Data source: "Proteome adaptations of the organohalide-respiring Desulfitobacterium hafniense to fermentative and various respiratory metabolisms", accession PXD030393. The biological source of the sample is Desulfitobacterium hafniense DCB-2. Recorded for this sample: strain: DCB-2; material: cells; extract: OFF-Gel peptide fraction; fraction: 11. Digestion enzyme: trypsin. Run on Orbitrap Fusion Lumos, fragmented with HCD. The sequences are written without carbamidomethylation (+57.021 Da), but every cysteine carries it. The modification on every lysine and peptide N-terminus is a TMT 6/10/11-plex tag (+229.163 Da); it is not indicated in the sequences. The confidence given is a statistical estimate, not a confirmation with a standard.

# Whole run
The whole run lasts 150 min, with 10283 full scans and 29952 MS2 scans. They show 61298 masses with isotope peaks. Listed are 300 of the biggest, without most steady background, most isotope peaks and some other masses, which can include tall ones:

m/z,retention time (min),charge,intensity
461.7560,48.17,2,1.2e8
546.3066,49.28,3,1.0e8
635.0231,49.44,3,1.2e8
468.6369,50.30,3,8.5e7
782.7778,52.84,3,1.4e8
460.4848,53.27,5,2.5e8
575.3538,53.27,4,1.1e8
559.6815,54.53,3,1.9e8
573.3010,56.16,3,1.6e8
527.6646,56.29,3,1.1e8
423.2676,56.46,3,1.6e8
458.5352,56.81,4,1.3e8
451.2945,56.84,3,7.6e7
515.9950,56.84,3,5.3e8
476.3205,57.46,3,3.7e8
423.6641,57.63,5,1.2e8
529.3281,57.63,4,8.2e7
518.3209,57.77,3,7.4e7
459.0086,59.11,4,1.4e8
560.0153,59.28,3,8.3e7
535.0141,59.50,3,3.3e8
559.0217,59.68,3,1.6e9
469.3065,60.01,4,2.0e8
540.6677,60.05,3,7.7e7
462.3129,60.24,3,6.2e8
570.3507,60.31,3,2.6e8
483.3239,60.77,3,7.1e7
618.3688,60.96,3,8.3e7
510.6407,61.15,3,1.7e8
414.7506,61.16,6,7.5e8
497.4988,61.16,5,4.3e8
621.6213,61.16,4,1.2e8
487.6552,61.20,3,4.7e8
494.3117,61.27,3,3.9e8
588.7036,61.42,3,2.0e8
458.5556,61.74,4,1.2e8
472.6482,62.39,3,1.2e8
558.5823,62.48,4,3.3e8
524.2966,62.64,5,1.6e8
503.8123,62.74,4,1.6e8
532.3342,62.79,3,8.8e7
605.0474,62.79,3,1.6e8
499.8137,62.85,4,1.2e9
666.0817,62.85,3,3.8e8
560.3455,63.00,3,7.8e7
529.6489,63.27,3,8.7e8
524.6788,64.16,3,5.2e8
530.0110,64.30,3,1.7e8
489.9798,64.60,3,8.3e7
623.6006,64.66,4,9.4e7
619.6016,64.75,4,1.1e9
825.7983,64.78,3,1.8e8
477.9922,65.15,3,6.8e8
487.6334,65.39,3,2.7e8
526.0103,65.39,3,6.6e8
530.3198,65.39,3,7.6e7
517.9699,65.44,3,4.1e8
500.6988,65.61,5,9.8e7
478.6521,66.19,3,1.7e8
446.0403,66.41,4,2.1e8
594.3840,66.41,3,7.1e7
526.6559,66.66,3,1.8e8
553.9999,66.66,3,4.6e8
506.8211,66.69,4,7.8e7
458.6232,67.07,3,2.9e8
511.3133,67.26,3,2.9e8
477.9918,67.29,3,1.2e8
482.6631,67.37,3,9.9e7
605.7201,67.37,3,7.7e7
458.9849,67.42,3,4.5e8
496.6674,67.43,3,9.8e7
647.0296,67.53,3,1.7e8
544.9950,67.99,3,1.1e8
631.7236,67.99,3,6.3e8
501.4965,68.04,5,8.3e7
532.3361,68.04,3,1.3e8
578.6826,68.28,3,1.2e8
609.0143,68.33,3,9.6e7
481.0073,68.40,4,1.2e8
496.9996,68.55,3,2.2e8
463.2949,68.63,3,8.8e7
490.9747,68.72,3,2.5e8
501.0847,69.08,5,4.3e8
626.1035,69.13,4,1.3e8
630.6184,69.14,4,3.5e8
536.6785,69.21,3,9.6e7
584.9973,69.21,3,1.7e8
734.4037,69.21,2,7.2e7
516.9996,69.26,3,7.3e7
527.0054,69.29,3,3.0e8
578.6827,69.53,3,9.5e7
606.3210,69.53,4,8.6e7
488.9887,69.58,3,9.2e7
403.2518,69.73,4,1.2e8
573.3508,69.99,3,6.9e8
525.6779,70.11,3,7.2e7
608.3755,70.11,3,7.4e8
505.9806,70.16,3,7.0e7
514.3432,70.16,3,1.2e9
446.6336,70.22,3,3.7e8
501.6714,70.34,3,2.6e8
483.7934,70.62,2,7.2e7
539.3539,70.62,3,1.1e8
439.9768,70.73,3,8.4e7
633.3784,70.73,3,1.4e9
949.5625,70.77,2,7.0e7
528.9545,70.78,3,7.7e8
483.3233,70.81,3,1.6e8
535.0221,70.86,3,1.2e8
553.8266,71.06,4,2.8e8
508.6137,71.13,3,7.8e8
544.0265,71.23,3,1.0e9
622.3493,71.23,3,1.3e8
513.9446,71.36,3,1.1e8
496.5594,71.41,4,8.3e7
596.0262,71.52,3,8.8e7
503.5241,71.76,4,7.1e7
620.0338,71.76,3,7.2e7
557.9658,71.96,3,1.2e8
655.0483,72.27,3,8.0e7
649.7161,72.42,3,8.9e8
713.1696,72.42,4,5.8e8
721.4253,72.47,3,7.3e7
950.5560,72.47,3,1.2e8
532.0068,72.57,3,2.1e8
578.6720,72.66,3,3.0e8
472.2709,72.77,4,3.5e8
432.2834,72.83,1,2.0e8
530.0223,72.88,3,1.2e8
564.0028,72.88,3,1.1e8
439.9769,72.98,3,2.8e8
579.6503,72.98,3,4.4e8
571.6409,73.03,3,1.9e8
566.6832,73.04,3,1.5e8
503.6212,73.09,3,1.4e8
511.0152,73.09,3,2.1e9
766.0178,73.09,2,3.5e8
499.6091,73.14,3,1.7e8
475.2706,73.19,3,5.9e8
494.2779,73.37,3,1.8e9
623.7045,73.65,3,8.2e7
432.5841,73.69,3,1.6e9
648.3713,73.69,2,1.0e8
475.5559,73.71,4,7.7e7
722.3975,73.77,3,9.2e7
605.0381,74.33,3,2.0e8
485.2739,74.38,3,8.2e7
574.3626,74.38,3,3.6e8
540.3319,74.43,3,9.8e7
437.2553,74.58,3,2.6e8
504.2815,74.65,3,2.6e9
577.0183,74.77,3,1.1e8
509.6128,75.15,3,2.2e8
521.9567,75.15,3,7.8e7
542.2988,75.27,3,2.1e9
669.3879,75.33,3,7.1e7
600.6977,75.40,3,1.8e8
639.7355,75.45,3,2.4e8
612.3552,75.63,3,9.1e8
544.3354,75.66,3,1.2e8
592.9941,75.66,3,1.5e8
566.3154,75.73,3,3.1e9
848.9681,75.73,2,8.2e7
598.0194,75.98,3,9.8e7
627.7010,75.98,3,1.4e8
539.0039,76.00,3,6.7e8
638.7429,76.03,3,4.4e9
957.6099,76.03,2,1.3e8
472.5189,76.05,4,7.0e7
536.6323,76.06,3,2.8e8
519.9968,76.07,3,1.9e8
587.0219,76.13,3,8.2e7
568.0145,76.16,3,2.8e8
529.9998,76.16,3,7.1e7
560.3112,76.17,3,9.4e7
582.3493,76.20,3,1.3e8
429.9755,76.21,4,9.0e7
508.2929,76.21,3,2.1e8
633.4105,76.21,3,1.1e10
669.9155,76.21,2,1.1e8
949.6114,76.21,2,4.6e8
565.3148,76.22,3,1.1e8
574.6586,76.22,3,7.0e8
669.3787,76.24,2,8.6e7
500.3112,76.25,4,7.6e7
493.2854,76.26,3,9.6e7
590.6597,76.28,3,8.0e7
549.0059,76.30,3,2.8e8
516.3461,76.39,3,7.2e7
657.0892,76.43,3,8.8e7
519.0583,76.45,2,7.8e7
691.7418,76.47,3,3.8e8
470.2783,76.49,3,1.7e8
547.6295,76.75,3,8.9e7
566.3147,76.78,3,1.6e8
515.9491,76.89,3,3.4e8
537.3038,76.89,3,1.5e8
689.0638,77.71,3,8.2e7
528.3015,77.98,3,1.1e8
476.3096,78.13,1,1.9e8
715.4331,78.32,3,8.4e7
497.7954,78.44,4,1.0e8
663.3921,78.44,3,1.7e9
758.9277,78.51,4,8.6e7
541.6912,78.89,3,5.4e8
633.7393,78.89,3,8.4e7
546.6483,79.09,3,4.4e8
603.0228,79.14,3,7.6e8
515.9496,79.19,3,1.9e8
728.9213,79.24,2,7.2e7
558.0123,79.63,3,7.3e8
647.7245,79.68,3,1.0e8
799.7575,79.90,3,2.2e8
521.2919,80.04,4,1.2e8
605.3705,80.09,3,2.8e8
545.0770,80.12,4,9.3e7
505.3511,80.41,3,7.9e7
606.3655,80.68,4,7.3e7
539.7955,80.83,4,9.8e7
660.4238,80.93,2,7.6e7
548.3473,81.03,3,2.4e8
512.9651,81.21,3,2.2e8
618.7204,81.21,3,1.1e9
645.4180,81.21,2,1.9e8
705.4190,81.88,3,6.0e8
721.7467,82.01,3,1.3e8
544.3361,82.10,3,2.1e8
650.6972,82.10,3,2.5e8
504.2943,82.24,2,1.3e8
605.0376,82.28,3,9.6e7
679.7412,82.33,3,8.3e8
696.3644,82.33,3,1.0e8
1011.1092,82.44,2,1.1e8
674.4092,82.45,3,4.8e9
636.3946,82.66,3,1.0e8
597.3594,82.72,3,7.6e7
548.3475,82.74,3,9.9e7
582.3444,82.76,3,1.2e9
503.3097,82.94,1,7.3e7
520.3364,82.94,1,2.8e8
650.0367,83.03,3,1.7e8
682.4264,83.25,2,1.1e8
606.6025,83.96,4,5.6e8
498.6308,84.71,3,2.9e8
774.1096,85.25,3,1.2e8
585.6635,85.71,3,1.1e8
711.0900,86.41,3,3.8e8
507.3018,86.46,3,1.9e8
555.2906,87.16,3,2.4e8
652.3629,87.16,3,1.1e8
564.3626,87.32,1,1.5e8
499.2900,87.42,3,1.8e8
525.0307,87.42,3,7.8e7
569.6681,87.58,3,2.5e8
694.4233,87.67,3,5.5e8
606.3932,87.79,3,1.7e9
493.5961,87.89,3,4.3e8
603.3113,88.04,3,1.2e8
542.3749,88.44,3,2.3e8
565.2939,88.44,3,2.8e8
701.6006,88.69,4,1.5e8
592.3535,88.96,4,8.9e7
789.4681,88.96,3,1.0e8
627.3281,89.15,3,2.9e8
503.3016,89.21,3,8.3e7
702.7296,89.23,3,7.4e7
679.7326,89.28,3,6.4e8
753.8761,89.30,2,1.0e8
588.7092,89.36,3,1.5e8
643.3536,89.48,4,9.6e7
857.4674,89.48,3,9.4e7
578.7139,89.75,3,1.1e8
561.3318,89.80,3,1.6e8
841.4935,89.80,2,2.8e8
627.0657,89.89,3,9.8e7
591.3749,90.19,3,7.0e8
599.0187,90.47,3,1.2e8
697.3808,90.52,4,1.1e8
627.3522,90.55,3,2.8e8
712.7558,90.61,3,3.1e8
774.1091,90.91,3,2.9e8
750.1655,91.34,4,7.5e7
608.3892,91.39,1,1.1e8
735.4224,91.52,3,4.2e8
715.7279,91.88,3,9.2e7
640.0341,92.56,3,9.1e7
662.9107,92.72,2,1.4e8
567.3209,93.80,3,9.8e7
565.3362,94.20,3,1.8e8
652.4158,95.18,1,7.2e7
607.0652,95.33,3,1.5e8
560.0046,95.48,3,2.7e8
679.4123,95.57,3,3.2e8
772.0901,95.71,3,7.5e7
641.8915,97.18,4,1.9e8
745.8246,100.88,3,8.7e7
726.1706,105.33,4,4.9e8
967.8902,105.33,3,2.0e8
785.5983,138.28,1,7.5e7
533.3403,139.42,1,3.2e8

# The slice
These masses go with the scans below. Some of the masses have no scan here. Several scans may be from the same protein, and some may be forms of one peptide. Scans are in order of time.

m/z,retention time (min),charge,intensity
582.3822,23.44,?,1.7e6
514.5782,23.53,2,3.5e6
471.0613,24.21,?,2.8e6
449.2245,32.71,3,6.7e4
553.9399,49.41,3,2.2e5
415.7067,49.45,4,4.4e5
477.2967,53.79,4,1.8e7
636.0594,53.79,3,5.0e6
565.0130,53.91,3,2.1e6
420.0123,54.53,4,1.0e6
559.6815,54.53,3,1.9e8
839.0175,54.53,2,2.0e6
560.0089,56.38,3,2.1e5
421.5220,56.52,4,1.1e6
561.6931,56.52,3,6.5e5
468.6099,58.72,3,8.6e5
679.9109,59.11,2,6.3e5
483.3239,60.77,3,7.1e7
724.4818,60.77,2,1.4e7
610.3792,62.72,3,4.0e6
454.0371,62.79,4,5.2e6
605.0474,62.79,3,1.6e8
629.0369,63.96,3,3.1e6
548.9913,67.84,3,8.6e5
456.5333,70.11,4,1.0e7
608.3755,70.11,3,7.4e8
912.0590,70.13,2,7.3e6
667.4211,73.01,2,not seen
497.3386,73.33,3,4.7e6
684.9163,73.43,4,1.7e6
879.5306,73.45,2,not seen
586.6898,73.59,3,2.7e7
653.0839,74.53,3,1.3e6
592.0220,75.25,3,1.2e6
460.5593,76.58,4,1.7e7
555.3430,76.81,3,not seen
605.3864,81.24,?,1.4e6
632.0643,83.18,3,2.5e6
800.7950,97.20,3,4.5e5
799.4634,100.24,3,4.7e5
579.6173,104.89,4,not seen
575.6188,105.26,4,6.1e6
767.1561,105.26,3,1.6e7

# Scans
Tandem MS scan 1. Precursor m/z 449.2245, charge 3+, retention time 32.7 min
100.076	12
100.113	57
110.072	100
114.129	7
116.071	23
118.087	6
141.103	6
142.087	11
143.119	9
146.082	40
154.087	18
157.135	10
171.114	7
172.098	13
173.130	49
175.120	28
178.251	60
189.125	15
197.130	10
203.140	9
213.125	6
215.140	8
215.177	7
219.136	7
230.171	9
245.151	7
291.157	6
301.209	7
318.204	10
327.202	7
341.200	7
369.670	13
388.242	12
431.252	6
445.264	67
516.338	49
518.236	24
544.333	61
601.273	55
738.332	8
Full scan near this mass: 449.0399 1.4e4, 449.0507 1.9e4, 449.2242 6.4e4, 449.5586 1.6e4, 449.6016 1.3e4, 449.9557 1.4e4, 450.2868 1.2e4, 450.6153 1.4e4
Marked peaks: 110.072 = imm(H), 175.120 = y(1), 230.171 = tag ion, 301.209 = b(1), 341.200 = b(5)(2+), 388.242 = b(2), 445.264 = b(3), 516.338 = a(4), 518.236 = y(4), 544.333 = b(4), 601.273 = y(5)-CH4SO, 738.332 = y(6)-CH4SO
Top hit: ASGVHM[+15.9949]NNDR
Match probability: 0.99

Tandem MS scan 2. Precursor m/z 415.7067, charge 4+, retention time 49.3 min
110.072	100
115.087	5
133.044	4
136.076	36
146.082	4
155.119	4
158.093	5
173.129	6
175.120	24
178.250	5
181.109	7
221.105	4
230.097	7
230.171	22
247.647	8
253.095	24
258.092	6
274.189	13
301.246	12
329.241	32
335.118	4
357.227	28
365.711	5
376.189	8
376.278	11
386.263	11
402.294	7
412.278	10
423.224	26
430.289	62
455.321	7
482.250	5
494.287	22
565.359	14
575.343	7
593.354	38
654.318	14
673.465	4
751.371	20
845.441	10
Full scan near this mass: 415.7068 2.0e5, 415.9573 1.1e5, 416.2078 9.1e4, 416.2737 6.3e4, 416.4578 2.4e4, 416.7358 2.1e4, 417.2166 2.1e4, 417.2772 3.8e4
Marked peaks: 110.072 = imm(H), 133.044 = imm(C(cam)), 136.076 = imm(Y), 158.093 = y(1)-NH3, 175.120 = y(1), 230.097 = PC-CO internal, 230.171 = tag ion, 253.095 = HD internal, 258.092 = PC internal, 274.189 = y(2), 301.246 = a(1), 329.241 = b(1), 357.227 = y(3)-CH4SO, 365.711 = b(4)(2+), 402.294 = a(2), 412.278 = b(2)-H2O, 423.224 = b(5)(2+), 430.289 = b(2), 494.287 = y(4)-CH4SO, 565.359 = a(3), 575.343 = b(3)-H2O, 593.354 = b(3), 654.318 = y(5)-CH4SO, 751.371 = y(6)-CH4SO, 845.441 = b(5)
Top hit: VTYHDPCHM[+15.9949]VR
Match probability: 0.99

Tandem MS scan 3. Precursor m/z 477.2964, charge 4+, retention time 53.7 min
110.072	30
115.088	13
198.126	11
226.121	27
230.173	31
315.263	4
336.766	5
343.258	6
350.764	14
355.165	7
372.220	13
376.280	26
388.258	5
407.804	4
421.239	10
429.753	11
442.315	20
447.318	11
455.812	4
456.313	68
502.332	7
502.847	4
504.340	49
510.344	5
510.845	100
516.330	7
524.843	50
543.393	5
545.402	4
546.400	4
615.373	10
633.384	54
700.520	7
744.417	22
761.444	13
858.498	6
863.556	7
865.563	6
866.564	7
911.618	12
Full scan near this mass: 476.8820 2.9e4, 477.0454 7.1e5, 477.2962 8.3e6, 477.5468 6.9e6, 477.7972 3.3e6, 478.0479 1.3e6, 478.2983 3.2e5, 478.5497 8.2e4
Marked peaks: 110.072 = imm(H), 198.126 = PQ-CO internal, 226.121 = PQ internal, 230.173 = tag ion, 315.263 = a(1), 343.258 = b(1), 350.764 = b(2)(2+), 355.165 = PQE internal, 372.220 = y(5)-H2O(2+), 376.280 = y(1), 421.239 = y(6)-NH3(2+), 429.753 = y(6)(2+), 447.318 = y(2), 456.313 = b(4)(2+), 504.340 = y(3), 516.330 = b(5)-NH3(2+), 524.843 = b(5)(2+), 615.373 = y(4)-H2O, 633.384 = y(4), 700.520 = b(2), 744.417 = y(5)-NH3, 761.444 = y(5), 858.498 = y(6), 911.618 = b(4)
Top hit: LKPNHPQEGAK
Match probability: 0.99

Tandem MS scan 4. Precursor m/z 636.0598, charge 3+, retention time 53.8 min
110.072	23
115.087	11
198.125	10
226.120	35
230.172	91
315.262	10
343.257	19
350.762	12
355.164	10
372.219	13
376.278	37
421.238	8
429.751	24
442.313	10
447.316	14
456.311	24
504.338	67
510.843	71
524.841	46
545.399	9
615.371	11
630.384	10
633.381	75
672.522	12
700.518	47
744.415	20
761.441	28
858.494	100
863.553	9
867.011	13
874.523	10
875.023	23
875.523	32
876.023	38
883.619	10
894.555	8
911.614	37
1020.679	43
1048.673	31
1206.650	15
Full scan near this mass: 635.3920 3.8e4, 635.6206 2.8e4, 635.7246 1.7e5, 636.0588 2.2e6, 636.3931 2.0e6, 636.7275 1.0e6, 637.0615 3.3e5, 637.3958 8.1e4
The same neutral mass as scan 3, at another charge and at about the same time. Shared peaks include scan 3's b(5)(2+), y(1), y(2), y(3), y(4), y(5), y(6) and y(6)(2+).
Marked peaks: 110.072 = imm(H), 198.125 = PQ-CO internal, 226.120 = PQ internal, 230.172 = tag ion, 315.262 = a(1), 343.257 = b(1), 350.762 = b(2)(2+), 355.164 = PQE internal, 372.219 = y(5)-H2O(2+), 376.278 = y(1), 421.238 = y(6)-NH3(2+), 429.751 = y(6)(2+), 447.316 = y(2), 456.311 = b(4)(2+), 504.338 = y(3), 524.841 = b(5)(2+), 615.371 = y(4)-H2O, 630.384 = precursor-NH3(3+), 633.381 = y(4), 672.522 = a(2), 700.518 = b(2), 744.415 = y(5)-NH3, 761.441 = y(5), 858.494 = y(6), 883.619 = a(4), 911.614 = b(4), 1020.679 = a(5), 1048.673 = b(5), 1206.650 = y(9)
Top hit: LKPNHPQEGAK
Match probability: 0.99

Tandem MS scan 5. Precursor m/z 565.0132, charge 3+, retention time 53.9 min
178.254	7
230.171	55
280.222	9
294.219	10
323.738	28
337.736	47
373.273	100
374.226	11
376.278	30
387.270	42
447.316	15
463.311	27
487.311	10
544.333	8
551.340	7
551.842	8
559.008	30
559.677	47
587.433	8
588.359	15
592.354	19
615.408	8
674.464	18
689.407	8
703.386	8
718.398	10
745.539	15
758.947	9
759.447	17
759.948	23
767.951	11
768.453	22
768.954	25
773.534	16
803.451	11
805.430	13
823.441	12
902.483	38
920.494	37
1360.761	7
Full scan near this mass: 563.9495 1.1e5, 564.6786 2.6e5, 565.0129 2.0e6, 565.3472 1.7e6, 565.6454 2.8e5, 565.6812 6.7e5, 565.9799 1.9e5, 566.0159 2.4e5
Marked peaks: none
Top hit: no confident match

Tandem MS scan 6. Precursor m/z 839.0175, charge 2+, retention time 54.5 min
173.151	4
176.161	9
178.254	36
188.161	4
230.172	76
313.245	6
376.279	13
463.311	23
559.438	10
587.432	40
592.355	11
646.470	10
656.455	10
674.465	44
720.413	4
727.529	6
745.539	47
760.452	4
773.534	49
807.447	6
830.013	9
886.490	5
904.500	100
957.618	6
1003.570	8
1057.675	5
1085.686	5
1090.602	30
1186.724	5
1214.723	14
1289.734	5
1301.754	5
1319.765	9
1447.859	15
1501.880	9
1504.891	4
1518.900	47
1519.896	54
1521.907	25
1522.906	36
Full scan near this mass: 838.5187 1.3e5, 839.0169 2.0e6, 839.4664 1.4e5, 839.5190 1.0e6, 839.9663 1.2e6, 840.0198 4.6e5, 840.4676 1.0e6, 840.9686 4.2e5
Marked peaks: 230.172 = tag ion, 376.279 = y(1), 463.311 = y(2), 559.438 = a(1), 587.432 = b(1), 592.355 = y(3), 646.470 = a(2), 656.455 = b(2)-H2O, 674.465 = b(2), 720.413 = y(4), 745.539 = a(3), 773.534 = b(3), 807.447 = y(5), 830.013 = precursor-H2O(2+), 886.490 = y(6)-H2O, 904.500 = y(6), 957.618 = b(5), 1003.570 = y(7), 1085.686 = b(6), 1090.602 = y(8), 1186.724 = a(7), 1214.723 = b(7), 1301.754 = b(8)
Top hit: KSVPSQESK
Match probability: 0.99

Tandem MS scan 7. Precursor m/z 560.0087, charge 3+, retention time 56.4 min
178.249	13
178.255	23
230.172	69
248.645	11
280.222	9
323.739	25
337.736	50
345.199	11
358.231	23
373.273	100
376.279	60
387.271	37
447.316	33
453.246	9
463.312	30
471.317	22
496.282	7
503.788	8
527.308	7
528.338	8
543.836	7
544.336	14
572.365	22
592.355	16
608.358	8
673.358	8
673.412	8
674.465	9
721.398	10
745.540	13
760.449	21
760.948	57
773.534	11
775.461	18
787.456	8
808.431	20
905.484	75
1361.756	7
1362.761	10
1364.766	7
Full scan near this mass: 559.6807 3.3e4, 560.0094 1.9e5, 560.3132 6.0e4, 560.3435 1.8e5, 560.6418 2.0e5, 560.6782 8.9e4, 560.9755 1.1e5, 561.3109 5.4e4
Relative to scan 6, this peptide measures about 0.98 Da heavier. Recurring here: scan 6's b(2), b(3), y(1), y(2) and y(3). Moved by the same mass: that scan's y(4) to 721.398, y(5) to 808.431, y(6) to 905.484.
Marked peaks: 230.172 = tag ion, 337.736 = b(2)(2+), 376.279 = y(1), 387.271 = b(3)(2+), 453.246 = y(6)(2+), 463.312 = y(2), 543.836 = b(6)(2+), 592.355 = y(3), 608.358 = b(7)(2+), 674.465 = b(2), 721.398 = y(4), 745.540 = a(3), 773.534 = b(3), 808.431 = y(5), 905.484 = y(6)
Top hit: KSVPSQ[+0.9840]ESK
Match probability: 0.99

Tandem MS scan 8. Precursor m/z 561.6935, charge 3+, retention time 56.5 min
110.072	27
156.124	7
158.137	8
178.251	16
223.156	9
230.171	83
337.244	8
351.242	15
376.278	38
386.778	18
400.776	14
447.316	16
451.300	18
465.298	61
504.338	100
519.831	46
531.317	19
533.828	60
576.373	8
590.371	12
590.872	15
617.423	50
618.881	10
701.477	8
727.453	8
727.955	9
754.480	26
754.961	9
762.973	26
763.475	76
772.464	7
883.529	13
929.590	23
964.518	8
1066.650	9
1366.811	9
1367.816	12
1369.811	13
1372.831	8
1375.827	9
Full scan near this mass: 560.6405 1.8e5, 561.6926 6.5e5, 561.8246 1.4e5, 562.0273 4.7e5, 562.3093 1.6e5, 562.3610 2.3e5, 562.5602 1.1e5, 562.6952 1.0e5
Marked peaks: 110.072 = imm(H), 230.171 = tag ion, 351.242 = b(2)(2+), 376.278 = y(1), 400.776 = b(3)(2+), 447.316 = y(2), 465.298 = b(4)(2+), 504.338 = y(3), 533.828 = b(5)(2+), 590.371 = b(6)(2+), 590.872 = b(6)(2+) 13C, 617.423 = y(4), 618.881 = b(7)(2+), 701.477 = b(2), 754.480 = y(5), 883.529 = y(6), 929.590 = b(4), 1066.650 = b(5)
Top hit: NKVEHIGAK
Match probability: 0.99

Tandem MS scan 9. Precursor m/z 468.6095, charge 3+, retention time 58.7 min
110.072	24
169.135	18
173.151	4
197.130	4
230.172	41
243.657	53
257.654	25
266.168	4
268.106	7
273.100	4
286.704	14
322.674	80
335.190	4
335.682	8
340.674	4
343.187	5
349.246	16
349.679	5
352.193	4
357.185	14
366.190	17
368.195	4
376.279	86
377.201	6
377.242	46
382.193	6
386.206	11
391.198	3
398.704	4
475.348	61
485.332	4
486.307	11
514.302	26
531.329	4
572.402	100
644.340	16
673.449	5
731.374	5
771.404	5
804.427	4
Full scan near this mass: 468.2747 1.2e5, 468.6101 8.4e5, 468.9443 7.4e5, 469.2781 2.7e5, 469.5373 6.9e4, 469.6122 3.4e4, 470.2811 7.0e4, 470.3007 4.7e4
Marked peaks: none
Top hit: no reliable match

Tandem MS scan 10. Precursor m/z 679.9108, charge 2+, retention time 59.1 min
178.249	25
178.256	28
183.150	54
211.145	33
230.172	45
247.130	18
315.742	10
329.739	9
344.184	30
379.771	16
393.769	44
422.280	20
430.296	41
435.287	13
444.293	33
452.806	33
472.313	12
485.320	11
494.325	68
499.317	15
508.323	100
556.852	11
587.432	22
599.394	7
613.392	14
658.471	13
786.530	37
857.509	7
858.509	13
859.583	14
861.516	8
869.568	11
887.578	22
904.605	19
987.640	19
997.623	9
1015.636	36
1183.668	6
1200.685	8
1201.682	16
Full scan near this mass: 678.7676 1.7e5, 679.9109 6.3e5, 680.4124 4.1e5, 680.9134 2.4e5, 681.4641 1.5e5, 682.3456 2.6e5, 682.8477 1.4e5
Marked peaks: 183.150 = PL-CO internal, 211.145 = PL internal, 230.172 = tag ion, 247.130 = y(2), 344.184 = y(3), 435.287 = b(4)-H2O(2+), 444.293 = b(4)(2+), 499.317 = b(5)-H2O(2+), 508.323 = b(5)(2+), 556.852 = b(6)(2+), 587.432 = b(1), 613.392 = b(7)(2+), 658.471 = b(2), 786.530 = b(3), 859.583 = a(4), 869.568 = b(4)-H2O, 887.578 = b(4), 987.640 = a(5), 997.623 = b(5)-H2O, 1015.636 = b(5)
Top hit: KAQTQPLD
Match probability: 0.99

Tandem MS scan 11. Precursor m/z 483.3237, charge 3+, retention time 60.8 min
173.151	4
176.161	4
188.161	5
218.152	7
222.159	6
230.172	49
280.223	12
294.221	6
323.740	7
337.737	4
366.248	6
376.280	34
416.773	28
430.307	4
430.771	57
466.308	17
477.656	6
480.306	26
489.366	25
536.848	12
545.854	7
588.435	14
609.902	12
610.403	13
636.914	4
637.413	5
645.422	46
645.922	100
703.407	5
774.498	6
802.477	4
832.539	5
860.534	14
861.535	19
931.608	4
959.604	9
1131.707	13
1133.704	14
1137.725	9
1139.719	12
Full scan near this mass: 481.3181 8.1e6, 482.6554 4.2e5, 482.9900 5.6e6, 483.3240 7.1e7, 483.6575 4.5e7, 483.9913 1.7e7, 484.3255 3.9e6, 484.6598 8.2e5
Marked peaks: 230.172 = tag ion, 294.221 = b(1)(2+), 337.737 = b(2)(2+), 366.248 = b(3)(2+), 376.280 = y(1), 430.771 = b(4)(2+), 480.306 = b(5)(2+), 489.366 = y(2), 536.848 = b(6)(2+), 588.435 = y(3), 774.498 = y(5), 832.539 = a(4), 860.534 = b(4), 861.535 = y(6), 931.608 = a(5), 959.604 = b(5)
Top hit: KSGEVIK
Match probability: 0.90

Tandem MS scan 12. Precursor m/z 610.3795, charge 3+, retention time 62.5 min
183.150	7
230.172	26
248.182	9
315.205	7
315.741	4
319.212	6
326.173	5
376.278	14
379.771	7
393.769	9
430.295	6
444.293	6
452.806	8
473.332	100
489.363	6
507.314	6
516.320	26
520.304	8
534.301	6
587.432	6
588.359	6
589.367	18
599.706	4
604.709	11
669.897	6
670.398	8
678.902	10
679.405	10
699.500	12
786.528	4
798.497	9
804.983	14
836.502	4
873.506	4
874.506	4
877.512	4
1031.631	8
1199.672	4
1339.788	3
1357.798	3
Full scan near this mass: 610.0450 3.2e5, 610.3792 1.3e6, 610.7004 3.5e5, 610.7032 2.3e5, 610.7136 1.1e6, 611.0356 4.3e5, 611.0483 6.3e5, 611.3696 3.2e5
Marked peaks: none
Top hit: not identified

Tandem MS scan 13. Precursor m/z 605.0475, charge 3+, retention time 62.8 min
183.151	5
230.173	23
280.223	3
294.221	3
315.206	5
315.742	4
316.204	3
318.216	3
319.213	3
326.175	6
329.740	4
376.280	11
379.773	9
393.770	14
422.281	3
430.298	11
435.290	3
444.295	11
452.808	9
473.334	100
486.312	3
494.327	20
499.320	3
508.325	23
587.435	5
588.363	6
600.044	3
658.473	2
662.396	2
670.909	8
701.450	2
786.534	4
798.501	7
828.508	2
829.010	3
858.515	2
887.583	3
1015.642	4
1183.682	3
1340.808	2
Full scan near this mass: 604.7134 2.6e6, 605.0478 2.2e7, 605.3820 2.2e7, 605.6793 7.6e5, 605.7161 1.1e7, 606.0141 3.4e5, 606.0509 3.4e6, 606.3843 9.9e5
Relative to scan 10, this peptide measures about 454.31 Da heavier. The peaks in common include scan 10's b(1), b(2), b(3), b(4), b(4)(2+), b(5) and b(5)(2+). Shifted by that mass: that scan's y(2) to 701.450 (y(4) here), y(3) to 798.501 (y(5) here).
Marked peaks: 230.173 = tag ion, 294.221 = b(1)(2+), 326.175 = PLD internal, 329.740 = b(2)(2+), 376.280 = y(1), 393.770 = b(3)(2+), 435.290 = b(4)-H2O(2+), 444.295 = b(4)(2+), 473.334 = y(2), 499.320 = b(5)-H2O(2+), 508.325 = b(5)(2+), 587.435 = b(1), 588.363 = y(3), 658.473 = b(2), 662.396 = b(8)-NH3(2+), 670.909 = b(8)(2+), 701.450 = y(4), 786.534 = b(3), 798.501 = y(5), 887.583 = b(4), 1015.642 = b(5), 1340.808 = b(8)
Top hit: KAQTQPLDPK
Match probability: 0.99

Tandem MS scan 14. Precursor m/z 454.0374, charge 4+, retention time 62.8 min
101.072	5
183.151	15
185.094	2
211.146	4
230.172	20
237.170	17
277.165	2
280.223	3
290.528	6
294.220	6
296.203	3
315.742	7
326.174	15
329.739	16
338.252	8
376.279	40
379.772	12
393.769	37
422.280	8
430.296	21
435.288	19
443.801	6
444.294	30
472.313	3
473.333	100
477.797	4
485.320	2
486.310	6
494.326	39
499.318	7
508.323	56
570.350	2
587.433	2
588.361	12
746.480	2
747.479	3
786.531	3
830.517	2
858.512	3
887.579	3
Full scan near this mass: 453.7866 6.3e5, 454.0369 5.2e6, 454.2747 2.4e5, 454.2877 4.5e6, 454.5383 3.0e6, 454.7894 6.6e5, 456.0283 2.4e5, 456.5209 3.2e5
The same neutral mass as scan 13, at another charge and at about the same time. Shared peaks include that scan's b(3), b(3)(2+), b(4), b(4)(2+), b(5)(2+), y(1), y(2) and y(3).
Marked peaks: 101.072 = imm(Q), 183.151 = PL-CO internal, 211.146 = PL internal, 230.172 = tag ion, 237.170 = y(2)(2+), 294.220 = b(1)(2+), 326.174 = PLD internal, 329.739 = b(2)(2+), 376.279 = y(1), 393.769 = b(3)(2+), 435.288 = b(4)-H2O(2+), 444.294 = b(4)(2+), 473.333 = y(2), 499.318 = b(5)-H2O(2+), 508.323 = b(5)(2+), 570.350 = y(3)-H2O, 587.433 = b(1), 588.361 = y(3), 786.531 = b(3), 887.579 = b(4)
Top hit: KAQTQPLDPK
Match probability: 0.99

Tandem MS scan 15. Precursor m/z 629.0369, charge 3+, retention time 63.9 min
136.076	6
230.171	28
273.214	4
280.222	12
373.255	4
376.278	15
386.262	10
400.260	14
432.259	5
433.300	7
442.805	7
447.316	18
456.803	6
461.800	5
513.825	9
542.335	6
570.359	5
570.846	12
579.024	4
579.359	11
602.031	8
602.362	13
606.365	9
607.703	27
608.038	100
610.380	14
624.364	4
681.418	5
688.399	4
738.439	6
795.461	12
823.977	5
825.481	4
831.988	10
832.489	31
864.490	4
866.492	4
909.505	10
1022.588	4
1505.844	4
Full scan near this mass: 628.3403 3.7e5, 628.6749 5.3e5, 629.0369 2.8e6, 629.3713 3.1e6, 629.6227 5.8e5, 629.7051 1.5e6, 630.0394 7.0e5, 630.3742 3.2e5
Marked peaks: 136.076 = imm(Y), 230.171 = tag ion, 376.278 = y(1), 432.259 = b(3)(2+), 447.316 = y(2), 607.703 = precursor-CH4SO(3+), 610.380 = y(3), 681.418 = y(4), 738.439 = y(5), 795.461 = y(6), 909.505 = y(7), 1022.588 = y(8)
Top hit: KM[+15.9949]ELNGGAYAK
Match probability: 0.99

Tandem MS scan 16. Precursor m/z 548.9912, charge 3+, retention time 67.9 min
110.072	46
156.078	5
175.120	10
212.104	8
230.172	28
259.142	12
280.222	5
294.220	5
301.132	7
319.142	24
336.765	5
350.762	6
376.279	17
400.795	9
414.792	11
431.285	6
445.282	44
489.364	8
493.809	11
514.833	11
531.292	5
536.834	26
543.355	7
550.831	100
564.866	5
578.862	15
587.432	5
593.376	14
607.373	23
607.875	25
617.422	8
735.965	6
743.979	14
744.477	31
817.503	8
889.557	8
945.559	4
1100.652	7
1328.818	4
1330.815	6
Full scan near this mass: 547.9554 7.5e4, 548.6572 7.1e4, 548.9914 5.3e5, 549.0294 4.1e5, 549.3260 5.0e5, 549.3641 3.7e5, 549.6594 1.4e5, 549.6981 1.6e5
Marked peaks: 110.072 = imm(H), 212.104 = NP internal, 230.172 = tag ion, 294.220 = b(1)(2+), 301.132 = y(2)-H2O, 319.142 = y(2), 445.282 = b(4)(2+), 493.809 = b(5)(2+), 550.831 = b(6)(2+), 587.432 = b(1), 607.373 = b(7)(2+), 607.875 = b(7)(2+) 13C, 889.557 = b(4), 1100.652 = b(6)
Top hit: KTSNPNIIHY
Match probability: 0.99

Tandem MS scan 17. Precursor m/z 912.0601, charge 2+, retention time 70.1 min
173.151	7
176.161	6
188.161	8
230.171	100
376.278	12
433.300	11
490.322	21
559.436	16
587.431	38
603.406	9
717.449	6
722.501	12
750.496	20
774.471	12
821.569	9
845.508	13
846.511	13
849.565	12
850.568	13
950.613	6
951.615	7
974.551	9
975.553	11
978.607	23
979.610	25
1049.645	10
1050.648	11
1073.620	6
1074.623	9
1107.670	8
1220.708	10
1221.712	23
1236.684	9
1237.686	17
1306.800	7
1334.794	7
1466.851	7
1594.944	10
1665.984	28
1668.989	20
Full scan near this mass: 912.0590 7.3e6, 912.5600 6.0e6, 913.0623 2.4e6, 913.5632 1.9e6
Marked peaks: 230.171 = tag ion, 376.278 = y(1), 433.300 = y(2), 490.322 = y(3), 559.436 = a(1), 587.431 = b(1), 603.406 = y(4), 717.449 = y(5), 722.501 = a(2), 750.496 = b(2), 774.471 = y(6), 821.569 = a(3), 845.508 = y(7), 846.511 = y(7) 13C, 849.565 = b(3), 950.613 = a(4), 951.615 = a(4) 13C, 974.551 = y(8), 975.553 = y(8) 13C, 978.607 = b(4), 979.610 = b(4) 13C, 1049.645 = b(5), 1050.648 = b(5) 13C, 1073.620 = y(9), 1220.708 = b(7), 1236.684 = y(10)
Top hit: KYVEAGNLGGK
Match probability: 0.99

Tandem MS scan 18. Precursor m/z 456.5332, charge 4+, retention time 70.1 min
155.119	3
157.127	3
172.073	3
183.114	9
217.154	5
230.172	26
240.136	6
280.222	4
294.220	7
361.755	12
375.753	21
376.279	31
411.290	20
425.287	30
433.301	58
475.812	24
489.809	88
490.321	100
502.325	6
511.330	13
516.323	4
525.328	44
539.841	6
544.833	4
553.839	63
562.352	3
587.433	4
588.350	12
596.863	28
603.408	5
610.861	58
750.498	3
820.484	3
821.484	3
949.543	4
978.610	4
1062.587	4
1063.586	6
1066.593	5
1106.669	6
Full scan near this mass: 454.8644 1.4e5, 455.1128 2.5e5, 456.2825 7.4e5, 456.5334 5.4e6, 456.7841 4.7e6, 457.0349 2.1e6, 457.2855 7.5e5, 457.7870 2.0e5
Same neutral mass as scan 17, at another charge and at about the same time. Recurring here: scan 17's b(1), b(2), b(4), y(1), y(2), y(3) and y(4).
Marked peaks: 172.073 = GN internal, 217.154 = y(2)(2+), 230.172 = tag ion, 294.220 = b(1)(2+), 375.753 = b(2)(2+), 376.279 = y(1), 425.287 = b(3)(2+), 433.301 = y(2), 489.809 = b(4)(2+), 490.321 = y(3), 516.323 = b(5)-H2O(2+), 525.328 = b(5)(2+), 544.833 = b(6)-H2O(2+), 553.839 = b(6)(2+), 587.433 = b(1), 603.408 = y(4), 610.861 = b(7)(2+), 750.498 = b(2), 978.610 = b(4), 1106.669 = b(6)
Top hit: KYVEAGNLGGK
Match probability: 0.99

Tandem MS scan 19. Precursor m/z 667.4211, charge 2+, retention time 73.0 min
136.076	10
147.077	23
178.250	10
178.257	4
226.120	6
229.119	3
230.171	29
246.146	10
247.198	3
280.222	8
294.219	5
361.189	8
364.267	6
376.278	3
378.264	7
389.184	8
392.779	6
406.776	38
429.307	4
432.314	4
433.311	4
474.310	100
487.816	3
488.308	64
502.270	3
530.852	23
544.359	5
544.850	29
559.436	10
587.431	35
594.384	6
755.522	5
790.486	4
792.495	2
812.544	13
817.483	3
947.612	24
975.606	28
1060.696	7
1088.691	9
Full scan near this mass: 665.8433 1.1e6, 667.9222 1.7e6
Marked peaks: 136.076 = imm(Y), 147.077 = y(1), 226.120 = PAG internal, 229.119 = y(2)-NH3, 230.171 = tag ion, 246.146 = y(2), 389.184 = PAGY internal, 406.776 = b(4)(2+), 488.308 = b(5)(2+), 502.270 = PAGYI internal, 544.850 = b(6)(2+), 559.436 = a(1), 587.431 = b(1), 594.384 = b(7)(2+), 755.522 = b(3), 812.544 = b(4), 947.612 = a(5), 975.606 = b(5), 1060.696 = a(6), 1088.691 = b(6)
Top hit: KPAGYIVQ
Match probability: 0.90

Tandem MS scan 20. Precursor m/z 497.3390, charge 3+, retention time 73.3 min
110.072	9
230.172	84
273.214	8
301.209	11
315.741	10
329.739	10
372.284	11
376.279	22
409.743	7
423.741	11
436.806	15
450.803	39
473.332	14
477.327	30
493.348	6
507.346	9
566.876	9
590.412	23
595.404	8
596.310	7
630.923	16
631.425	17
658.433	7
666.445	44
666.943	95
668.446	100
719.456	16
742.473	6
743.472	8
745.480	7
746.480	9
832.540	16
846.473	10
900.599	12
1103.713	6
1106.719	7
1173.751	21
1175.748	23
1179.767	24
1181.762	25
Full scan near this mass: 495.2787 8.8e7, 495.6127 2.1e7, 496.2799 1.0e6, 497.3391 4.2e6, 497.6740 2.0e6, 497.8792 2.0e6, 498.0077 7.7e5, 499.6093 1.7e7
Marked peaks: 230.172 = tag ion, 273.214 = a(1), 301.209 = b(1), 329.739 = b(2)(2+), 376.279 = y(1), 450.803 = b(4)(2+), 477.327 = y(2), 507.346 = b(5)(2+), 590.412 = y(3), 595.404 = y(6)(2+), 719.456 = y(4), 832.540 = y(5), 900.599 = b(4)
Top hit: AKLEITK
Match probability: 0.98

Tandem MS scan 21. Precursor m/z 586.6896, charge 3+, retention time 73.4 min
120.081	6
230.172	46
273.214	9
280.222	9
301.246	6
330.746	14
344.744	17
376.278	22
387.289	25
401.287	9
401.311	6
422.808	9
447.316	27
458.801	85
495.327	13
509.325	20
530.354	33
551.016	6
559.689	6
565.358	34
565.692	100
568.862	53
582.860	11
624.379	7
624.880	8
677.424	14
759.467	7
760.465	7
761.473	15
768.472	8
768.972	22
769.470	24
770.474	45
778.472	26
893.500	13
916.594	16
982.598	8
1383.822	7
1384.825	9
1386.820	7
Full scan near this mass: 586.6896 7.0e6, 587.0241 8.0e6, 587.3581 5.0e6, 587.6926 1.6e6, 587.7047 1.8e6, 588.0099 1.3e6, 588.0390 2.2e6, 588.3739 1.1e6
Marked peaks: 120.081 = imm(F), 230.172 = tag ion, 344.744 = b(2)(2+), 376.278 = y(1), 401.287 = b(3)(2+), 447.316 = y(2), 458.801 = b(4)(2+), 509.325 = b(5)(2+), 530.354 = y(3)-CH4SO, 565.358 = precursor-CH4SO(3+), 582.860 = b(6)(2+), 677.424 = y(4)-CH4SO, 778.472 = y(5)-CH4SO, 893.500 = y(6)-CH4SO, 916.594 = b(4)
Top hit: KTIDTFM[+15.9949]AK
Match probability: 0.99

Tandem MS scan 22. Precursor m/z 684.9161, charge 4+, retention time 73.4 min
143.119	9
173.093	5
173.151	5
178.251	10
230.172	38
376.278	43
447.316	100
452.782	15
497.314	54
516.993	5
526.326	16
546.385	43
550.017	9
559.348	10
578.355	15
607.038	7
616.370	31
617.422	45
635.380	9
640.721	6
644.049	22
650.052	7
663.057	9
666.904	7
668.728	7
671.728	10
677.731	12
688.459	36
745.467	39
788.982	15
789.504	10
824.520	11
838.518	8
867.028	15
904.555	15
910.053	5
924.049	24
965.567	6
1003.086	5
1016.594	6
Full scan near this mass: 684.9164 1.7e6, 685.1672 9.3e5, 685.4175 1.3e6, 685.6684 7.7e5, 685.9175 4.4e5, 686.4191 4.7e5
Marked peaks: 173.093 = TA internal, 230.172 = tag ion, 376.278 = y(1), 447.316 = y(2), 452.782 = b(4)(2+), 497.314 = b(7)(3+), 526.326 = b(8)(3+), 546.385 = y(3), 559.348 = b(9)(3+), 578.355 = b(10)(3+), 616.370 = b(11)(3+), 617.422 = y(4), 650.052 = b(12)(3+), 688.459 = y(5), 745.467 = b(7)(2+), 788.982 = b(8)(2+), 789.504 = y(6), 838.518 = b(9)(2+), 867.028 = b(10)(2+), 904.555 = b(4), 924.049 = b(11)(2+), 965.567 = b(12)-H2O(2+), 1016.594 = b(13)-NH3(2+)
Top hit: KTTDKLDSVGNTTAAVAK
Match probability: 0.99

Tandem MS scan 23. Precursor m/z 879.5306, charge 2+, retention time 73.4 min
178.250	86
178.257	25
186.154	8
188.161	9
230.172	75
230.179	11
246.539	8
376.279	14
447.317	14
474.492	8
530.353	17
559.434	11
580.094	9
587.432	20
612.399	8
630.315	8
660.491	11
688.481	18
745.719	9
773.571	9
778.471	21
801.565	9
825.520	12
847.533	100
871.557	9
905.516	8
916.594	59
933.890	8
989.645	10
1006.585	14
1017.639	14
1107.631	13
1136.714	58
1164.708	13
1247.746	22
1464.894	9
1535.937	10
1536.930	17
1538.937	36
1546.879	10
The same neutral mass as scan 21, at another charge and at about the same time. Shared peaks include scan 21's b(4), y(1) and y(2).
Marked peaks: 230.172 = tag ion, 376.279 = y(1), 447.317 = y(2), 530.353 = y(3)-CH4SO, 559.434 = a(1), 587.432 = b(1), 660.491 = a(2), 688.481 = b(2), 773.571 = a(3), 778.471 = y(5)-CH4SO, 801.565 = b(3), 847.533 = precursor-CH4SO(2+), 916.594 = b(4), 989.645 = a(5), 1006.585 = y(7)-CH4SO, 1017.639 = b(5), 1107.631 = y(8)-CH4SO, 1136.714 = a(6), 1164.708 = b(6), 1247.746 = b(7)-CH4SO
Top hit: KTIDTFM[+15.9949]AK
Match probability: 0.99

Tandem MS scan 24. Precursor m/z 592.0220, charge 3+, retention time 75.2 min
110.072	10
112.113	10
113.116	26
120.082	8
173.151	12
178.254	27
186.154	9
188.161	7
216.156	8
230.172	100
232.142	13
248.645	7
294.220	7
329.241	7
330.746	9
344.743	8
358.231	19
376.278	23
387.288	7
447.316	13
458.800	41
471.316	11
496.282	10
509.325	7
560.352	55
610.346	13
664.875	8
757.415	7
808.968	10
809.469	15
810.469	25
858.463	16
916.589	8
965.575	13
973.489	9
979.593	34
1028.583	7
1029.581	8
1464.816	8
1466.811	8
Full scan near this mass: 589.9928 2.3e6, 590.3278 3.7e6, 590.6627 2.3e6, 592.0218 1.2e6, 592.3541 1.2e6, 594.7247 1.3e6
Compared with scan 21, this peptide measures about 16.00 Da heavier. Shared peaks include scan 21's b(2)(2+), b(4), b(4)(2+), b(5)(2+), y(1) and y(2).
Marked peaks: 120.082 = imm(F), 230.172 = tag ion, 294.220 = b(1)(2+), 344.743 = b(2)(2+), 376.278 = y(1), 447.316 = y(2), 458.800 = b(4)(2+), 509.325 = b(5)(2+), 610.346 = y(3), 757.415 = y(4), 858.463 = y(5), 916.589 = b(4), 973.489 = y(6)
Top hit: KTIDTFM[+31.9898]AK
Match probability: 0.90

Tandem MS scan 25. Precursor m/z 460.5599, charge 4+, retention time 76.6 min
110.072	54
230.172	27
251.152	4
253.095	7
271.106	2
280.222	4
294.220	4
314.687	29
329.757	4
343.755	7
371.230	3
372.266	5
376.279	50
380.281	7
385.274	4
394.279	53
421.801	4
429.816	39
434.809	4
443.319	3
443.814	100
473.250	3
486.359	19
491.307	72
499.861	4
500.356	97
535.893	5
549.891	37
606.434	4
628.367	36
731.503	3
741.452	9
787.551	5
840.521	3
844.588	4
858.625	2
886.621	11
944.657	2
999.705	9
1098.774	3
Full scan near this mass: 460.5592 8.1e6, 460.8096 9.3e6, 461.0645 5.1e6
Marked peaks: 110.072 = imm(H), 230.172 = tag ion, 251.152 = LH internal, 253.095 = HD internal, 294.220 = b(1)(2+), 314.687 = y(3)(2+), 343.755 = b(2)(2+), 371.230 = y(4)(2+), 376.279 = y(1), 385.274 = b(3)-H2O(2+), 394.279 = b(3)(2+), 434.809 = b(4)-H2O(2+), 443.814 = b(4)(2+), 491.307 = y(2), 500.356 = b(5)(2+), 549.891 = b(6)(2+), 606.434 = b(7)(2+), 628.367 = y(3), 741.452 = y(4), 787.551 = b(3), 840.521 = y(5), 858.625 = a(4), 886.621 = b(4), 999.705 = b(5), 1098.774 = b(6)
Top hit: KVTVIVLHDK
Match probability: 0.99

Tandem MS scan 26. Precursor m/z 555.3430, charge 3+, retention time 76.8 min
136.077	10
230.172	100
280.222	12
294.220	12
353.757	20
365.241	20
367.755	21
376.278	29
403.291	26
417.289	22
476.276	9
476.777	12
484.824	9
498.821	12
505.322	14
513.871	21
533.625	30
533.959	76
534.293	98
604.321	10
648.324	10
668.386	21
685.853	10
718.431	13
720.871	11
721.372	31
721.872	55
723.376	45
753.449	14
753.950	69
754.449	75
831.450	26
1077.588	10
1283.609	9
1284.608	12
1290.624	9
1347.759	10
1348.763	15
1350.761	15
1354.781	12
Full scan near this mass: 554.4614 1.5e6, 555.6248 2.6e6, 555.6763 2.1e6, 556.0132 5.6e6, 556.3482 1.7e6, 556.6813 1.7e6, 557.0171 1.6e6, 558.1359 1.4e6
Marked peaks: 136.077 = imm(Y), 230.172 = tag ion, 294.220 = b(1)(2+), 367.755 = b(2)(2+), 376.278 = y(1), 417.289 = b(3)(2+), 498.821 = b(4)(2+), 505.322 = y(2), 668.386 = y(3), 831.450 = y(4), 1077.588 = y(6)
Top hit: KFVYYEK
Match probability: 0.99

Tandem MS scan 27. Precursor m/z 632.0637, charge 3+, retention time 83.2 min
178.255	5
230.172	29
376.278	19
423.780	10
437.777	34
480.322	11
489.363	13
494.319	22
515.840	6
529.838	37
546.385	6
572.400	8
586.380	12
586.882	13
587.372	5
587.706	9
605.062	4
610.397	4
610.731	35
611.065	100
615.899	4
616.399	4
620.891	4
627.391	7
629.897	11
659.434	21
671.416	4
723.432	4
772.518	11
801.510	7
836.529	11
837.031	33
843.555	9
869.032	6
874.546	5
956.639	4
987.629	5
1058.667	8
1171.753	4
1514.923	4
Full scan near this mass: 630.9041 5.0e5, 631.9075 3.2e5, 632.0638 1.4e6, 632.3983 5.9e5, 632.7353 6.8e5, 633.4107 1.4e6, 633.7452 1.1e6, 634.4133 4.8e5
Marked peaks: 230.172 = tag ion, 376.278 = y(1), 437.777 = b(4)(2+), 489.363 = y(2), 494.319 = b(5)(2+), 529.838 = b(6)(2+), 572.400 = y(3)-CH4SO, 586.380 = b(7)(2+), 586.882 = b(7)(2+) 13C, 610.731 = precursor-CH4SO(3+), 620.891 = b(8)-H2O(2+), 629.897 = b(8)(2+), 659.434 = y(4)-CH4SO, 723.432 = y(4), 772.518 = y(5)-CH4SO, 843.555 = y(6)-CH4SO, 874.546 = b(4), 956.639 = y(7)-CH4SO, 987.629 = b(5), 1058.667 = b(6), 1171.753 = b(7)
Top hit: GKTEIALSM[+15.9949]LK
Match probability: 0.99

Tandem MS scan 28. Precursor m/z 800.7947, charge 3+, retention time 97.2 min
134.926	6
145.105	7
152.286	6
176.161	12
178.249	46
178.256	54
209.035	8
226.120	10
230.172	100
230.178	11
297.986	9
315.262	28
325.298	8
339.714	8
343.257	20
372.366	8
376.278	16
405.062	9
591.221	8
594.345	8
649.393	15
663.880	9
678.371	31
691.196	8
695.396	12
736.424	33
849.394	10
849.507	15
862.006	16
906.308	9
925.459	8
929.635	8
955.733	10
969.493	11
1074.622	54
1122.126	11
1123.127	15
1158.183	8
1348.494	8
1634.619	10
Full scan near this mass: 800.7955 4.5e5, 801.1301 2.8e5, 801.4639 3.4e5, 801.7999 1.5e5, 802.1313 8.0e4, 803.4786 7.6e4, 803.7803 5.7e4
Marked peaks: 230.172 = tag ion, 315.262 = a(1), 343.257 = b(1), 376.278 = y(1), 649.393 = y(3), 663.880 = b(7)(2+), 678.371 = b(4), 736.424 = y(4), 849.507 = y(5), 862.006 = y(10)(2+), 969.493 = b(6), 1074.622 = y(7)
Top hit: IYGDW[+3.9949]TKPQLSSWK
Match probability: 0.90

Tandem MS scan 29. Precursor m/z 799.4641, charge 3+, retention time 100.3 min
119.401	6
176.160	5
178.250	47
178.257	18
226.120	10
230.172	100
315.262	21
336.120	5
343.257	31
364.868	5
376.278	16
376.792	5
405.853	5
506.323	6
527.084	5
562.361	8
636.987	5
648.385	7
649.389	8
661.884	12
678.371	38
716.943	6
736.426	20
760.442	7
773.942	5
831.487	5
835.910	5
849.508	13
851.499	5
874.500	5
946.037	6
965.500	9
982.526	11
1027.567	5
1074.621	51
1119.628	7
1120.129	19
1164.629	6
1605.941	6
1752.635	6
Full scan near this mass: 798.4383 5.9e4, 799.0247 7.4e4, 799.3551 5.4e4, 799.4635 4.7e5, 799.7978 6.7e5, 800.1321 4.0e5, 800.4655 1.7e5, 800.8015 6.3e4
Against scan 28, this peptide measures about 3.99 Da lighter. Shared peaks include scan 28's b(1), b(4), y(1), y(3), y(4), y(5) and y(7). Moved by the same mass, divided by the ion's charge: scan 28's b(6) to 965.500, b(7)(2+) to 661.884.
Marked peaks: 226.120 = PQ internal, 230.172 = tag ion, 315.262 = a(1), 336.120 = YGD internal, 343.257 = b(1), 376.278 = y(1), 506.323 = b(2), 562.361 = y(2), 649.389 = y(3), 661.884 = b(7)(2+), 678.371 = b(4), 736.426 = y(4), 849.508 = y(5), 851.499 = y(10)-NH3(2+), 874.500 = b(11)(2+), 946.037 = y(12)(2+), 965.500 = b(6), 1027.567 = y(13)(2+), 1074.621 = y(7)
Top hit: IYGDWTKPQLSSWK
Match probability: 0.99

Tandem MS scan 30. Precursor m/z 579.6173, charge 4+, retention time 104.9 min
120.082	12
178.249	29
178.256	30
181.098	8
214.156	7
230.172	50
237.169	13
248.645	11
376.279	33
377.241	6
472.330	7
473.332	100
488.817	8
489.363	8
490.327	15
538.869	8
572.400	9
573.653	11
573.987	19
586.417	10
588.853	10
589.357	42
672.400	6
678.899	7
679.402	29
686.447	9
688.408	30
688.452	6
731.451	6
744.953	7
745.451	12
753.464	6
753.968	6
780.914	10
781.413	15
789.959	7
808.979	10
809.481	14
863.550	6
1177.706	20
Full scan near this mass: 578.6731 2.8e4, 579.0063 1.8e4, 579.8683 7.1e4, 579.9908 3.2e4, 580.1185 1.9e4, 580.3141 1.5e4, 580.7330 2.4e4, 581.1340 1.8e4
Marked peaks: none
Top hit: none found

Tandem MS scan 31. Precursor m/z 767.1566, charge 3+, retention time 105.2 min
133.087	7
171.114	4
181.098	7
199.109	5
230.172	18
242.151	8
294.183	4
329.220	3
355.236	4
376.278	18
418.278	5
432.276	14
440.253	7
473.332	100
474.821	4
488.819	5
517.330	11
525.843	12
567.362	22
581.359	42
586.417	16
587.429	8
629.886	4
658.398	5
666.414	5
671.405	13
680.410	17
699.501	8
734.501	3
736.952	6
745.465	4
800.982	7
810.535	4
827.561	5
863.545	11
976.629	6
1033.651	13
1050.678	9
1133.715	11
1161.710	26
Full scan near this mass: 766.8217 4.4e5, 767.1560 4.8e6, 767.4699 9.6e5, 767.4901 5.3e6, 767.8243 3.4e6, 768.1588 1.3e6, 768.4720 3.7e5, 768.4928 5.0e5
Marked peaks: 171.114 = LG internal, 181.098 = PT-H2O internal, 199.109 = PT internal, 230.172 = tag ion, 242.151 = LQ internal, 355.236 = LQL internal, 376.278 = y(1), 432.276 = b(3)(2+), 440.253 = QPTL internal, 473.332 = y(2), 488.819 = b(4)(2+), 517.330 = b(5)(2+), 581.359 = b(6)(2+), 586.417 = y(3), 587.429 = b(1), 629.886 = b(7)(2+), 671.405 = b(8)-H2O(2+), 680.410 = b(8)(2+), 699.501 = y(4), 734.501 = b(2), 736.952 = b(9)(2+), 800.982 = b(10)(2+), 810.535 = y(5)-NH3, 827.561 = y(5), 863.545 = b(3), 976.629 = b(4), 1033.651 = b(5), 1133.715 = a(6), 1161.710 = b(6)
Top hit: KFELGQPTLQLLPK
Match probability: 0.99

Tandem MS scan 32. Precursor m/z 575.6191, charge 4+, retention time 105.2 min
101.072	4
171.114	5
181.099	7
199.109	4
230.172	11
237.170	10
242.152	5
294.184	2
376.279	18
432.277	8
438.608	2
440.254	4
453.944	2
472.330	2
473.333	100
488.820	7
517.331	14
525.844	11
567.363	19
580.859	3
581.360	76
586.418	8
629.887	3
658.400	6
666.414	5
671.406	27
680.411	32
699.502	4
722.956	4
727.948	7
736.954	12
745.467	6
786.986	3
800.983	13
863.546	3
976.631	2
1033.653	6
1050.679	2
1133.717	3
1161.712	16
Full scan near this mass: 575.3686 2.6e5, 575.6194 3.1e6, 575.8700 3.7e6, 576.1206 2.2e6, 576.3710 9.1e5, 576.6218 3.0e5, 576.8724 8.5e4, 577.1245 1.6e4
Same neutral mass as scan 31, in a different charge state and at about the same time. The peaks in common include that scan's b(7)(2+), b(8)(2+), b(9)(2+), b(10)(2+), y(1), y(2), y(3) and y(4).
Marked peaks: 101.072 = imm(Q), 171.114 = LG internal, 181.099 = PT-H2O internal, 199.109 = PT internal, 230.172 = tag ion, 237.170 = y(2)(2+), 242.152 = LQ internal, 376.279 = y(1), 432.277 = b(3)(2+), 440.254 = QPTL internal, 473.333 = y(2), 488.820 = b(4)(2+), 517.331 = b(5)(2+), 581.360 = b(6)(2+), 586.418 = y(3), 629.887 = b(7)(2+), 671.406 = b(8)-H2O(2+), 680.411 = b(8)(2+), 699.502 = y(4), 727.948 = b(9)-H2O(2+), 736.954 = b(9)(2+), 800.983 = b(10)(2+), 863.546 = b(3), 976.631 = b(4), 1033.653 = b(5), 1133.717 = a(6), 1161.712 = b(6)
Top hit: KFELGQPTLQLLPK
Match probability: 0.99

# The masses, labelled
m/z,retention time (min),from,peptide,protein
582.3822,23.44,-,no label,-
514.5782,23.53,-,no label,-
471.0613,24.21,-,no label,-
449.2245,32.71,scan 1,ASGVHM[+15.9949]NNDR,ABC transporter related (B8FXD5)
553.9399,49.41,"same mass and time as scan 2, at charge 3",VTYHDPCHM[+15.9949]VR,Glycolate oxidase iron-sulfur subunit (B8FVI7)
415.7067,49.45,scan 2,VTYHDPCHM[+15.9949]VR,Glycolate oxidase iron-sulfur subunit (B8FVI7)
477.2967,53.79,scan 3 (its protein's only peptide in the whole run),LKPNHPQEGAK,Metal dependent phosphohydrolase (B8G0A1) (rests on one peptide)
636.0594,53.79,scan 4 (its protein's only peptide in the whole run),LKPNHPQEGAK,Metal dependent phosphohydrolase (B8G0A1) (rests on one peptide)
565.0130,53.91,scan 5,no label,-
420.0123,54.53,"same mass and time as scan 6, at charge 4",KSVPSQESK,infB
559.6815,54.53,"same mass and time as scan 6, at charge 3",KSVPSQESK,infB
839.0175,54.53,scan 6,KSVPSQESK,infB
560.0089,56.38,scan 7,KSVPSQ[+0.9840]ESK,infB
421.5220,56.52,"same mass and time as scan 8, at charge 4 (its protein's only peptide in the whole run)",NKVEHIGAK,cas2 (rests on one peptide)
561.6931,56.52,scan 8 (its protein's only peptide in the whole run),NKVEHIGAK,cas2 (rests on one peptide)
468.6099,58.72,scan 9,no label,-
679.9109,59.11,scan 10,KAQTQPLD,glyS
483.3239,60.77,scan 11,KSGEVIK,infB
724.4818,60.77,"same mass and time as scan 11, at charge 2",KSGEVIK,infB
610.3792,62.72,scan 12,no label,-
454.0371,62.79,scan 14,KAQTQPLDPK,glyS
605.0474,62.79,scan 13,KAQTQPLDPK,glyS
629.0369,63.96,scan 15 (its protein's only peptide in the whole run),KM[+15.9949]ELNGGAYAK,NAD-dependent glycerol-3-phosphate dehydrogenase domain protein (B8FZD9) (rests on one peptide)
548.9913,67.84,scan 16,KTSNPNIIHY,HTH OST-type domain-containing protein (B8FW66)
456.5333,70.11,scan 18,KYVEAGNLGGK,hppA
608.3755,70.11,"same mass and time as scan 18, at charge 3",KYVEAGNLGGK,hppA
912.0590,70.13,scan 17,KYVEAGNLGGK,hppA
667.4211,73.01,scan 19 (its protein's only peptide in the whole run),KPAGYIVQ,Smf/DprA SLOG domain-containing protein (B8FVV3) (rests on one peptide)
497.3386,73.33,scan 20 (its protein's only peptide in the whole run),AKLEITK,DUF3893 domain-containing protein (B8FVS6) (rests on one peptide)
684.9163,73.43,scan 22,KTTDKLDSVGNTTAAVAK,hppA
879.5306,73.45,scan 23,KTIDTFM[+15.9949]AK,Glycolate oxidase iron-sulfur subunit (B8FVI7)
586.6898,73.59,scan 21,KTIDTFM[+15.9949]AK,Glycolate oxidase iron-sulfur subunit (B8FVI7)
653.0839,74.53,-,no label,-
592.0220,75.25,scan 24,KTIDTFM[+31.9898]AK,Glycolate oxidase iron-sulfur subunit (B8FVI7)
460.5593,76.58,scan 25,KVTVIVLHDK,a variant or close relative of FAD-dependent pyridine nucleotide-disulphide oxidoreductase (B8FX28)
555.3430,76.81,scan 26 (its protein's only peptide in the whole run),KFVYYEK,DNA polymerase I (B8FYE5) (rests on one peptide)
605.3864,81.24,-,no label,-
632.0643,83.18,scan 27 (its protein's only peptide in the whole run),GKTEIALSM[+15.9949]LK,Transposase (B8FXV5) (rests on one peptide)
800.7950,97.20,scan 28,IYGDW[+3.9949]TKPQLSSWK,HTH OST-type domain-containing protein (B8FW66)
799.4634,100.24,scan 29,IYGDWTKPQLSSWK,HTH OST-type domain-containing protein (B8FW66)
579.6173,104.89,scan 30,no label,-
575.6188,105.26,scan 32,KFELGQPTLQLLPK,glyS
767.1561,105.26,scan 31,KFELGQPTLQLLPK,glyS

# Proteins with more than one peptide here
- Scans 2, 21, 23 and 24: 2 peptides of Glycolate oxidase iron-sulfur subunit (Dhaf_4384, B8FVI7). These scans cover residues 230-238 and 304-314 of its 414 residues.
- Scans 6, 7 and 11: 2 peptides of Translation initiation factor IF-2 (infB, Q24UI6). These scans cover residues 63-71 and 411-417 of its 971 residues.
- Scans 10, 13, 14, 31 and 32: 3 peptides of Glycine--tRNA ligase beta subunit (glyS, B8FUJ0). These scans cover residues 119-132 and 596-605 of its 690 residues.
- Scans 16, 28 and 29: 2 peptides of HTH OST-type domain-containing protein (Dhaf_2652, B8FW66). These scans cover residues 39-52 and 235-244 of its 253 residues.
- Scans 17, 18 and 22: 2 peptides of Putative K(+)-stimulated pyrophosphate-energized sodium pump (hppA, B8FXV7). These scans cover residues 445-462 and 616-626 of its 671 residues.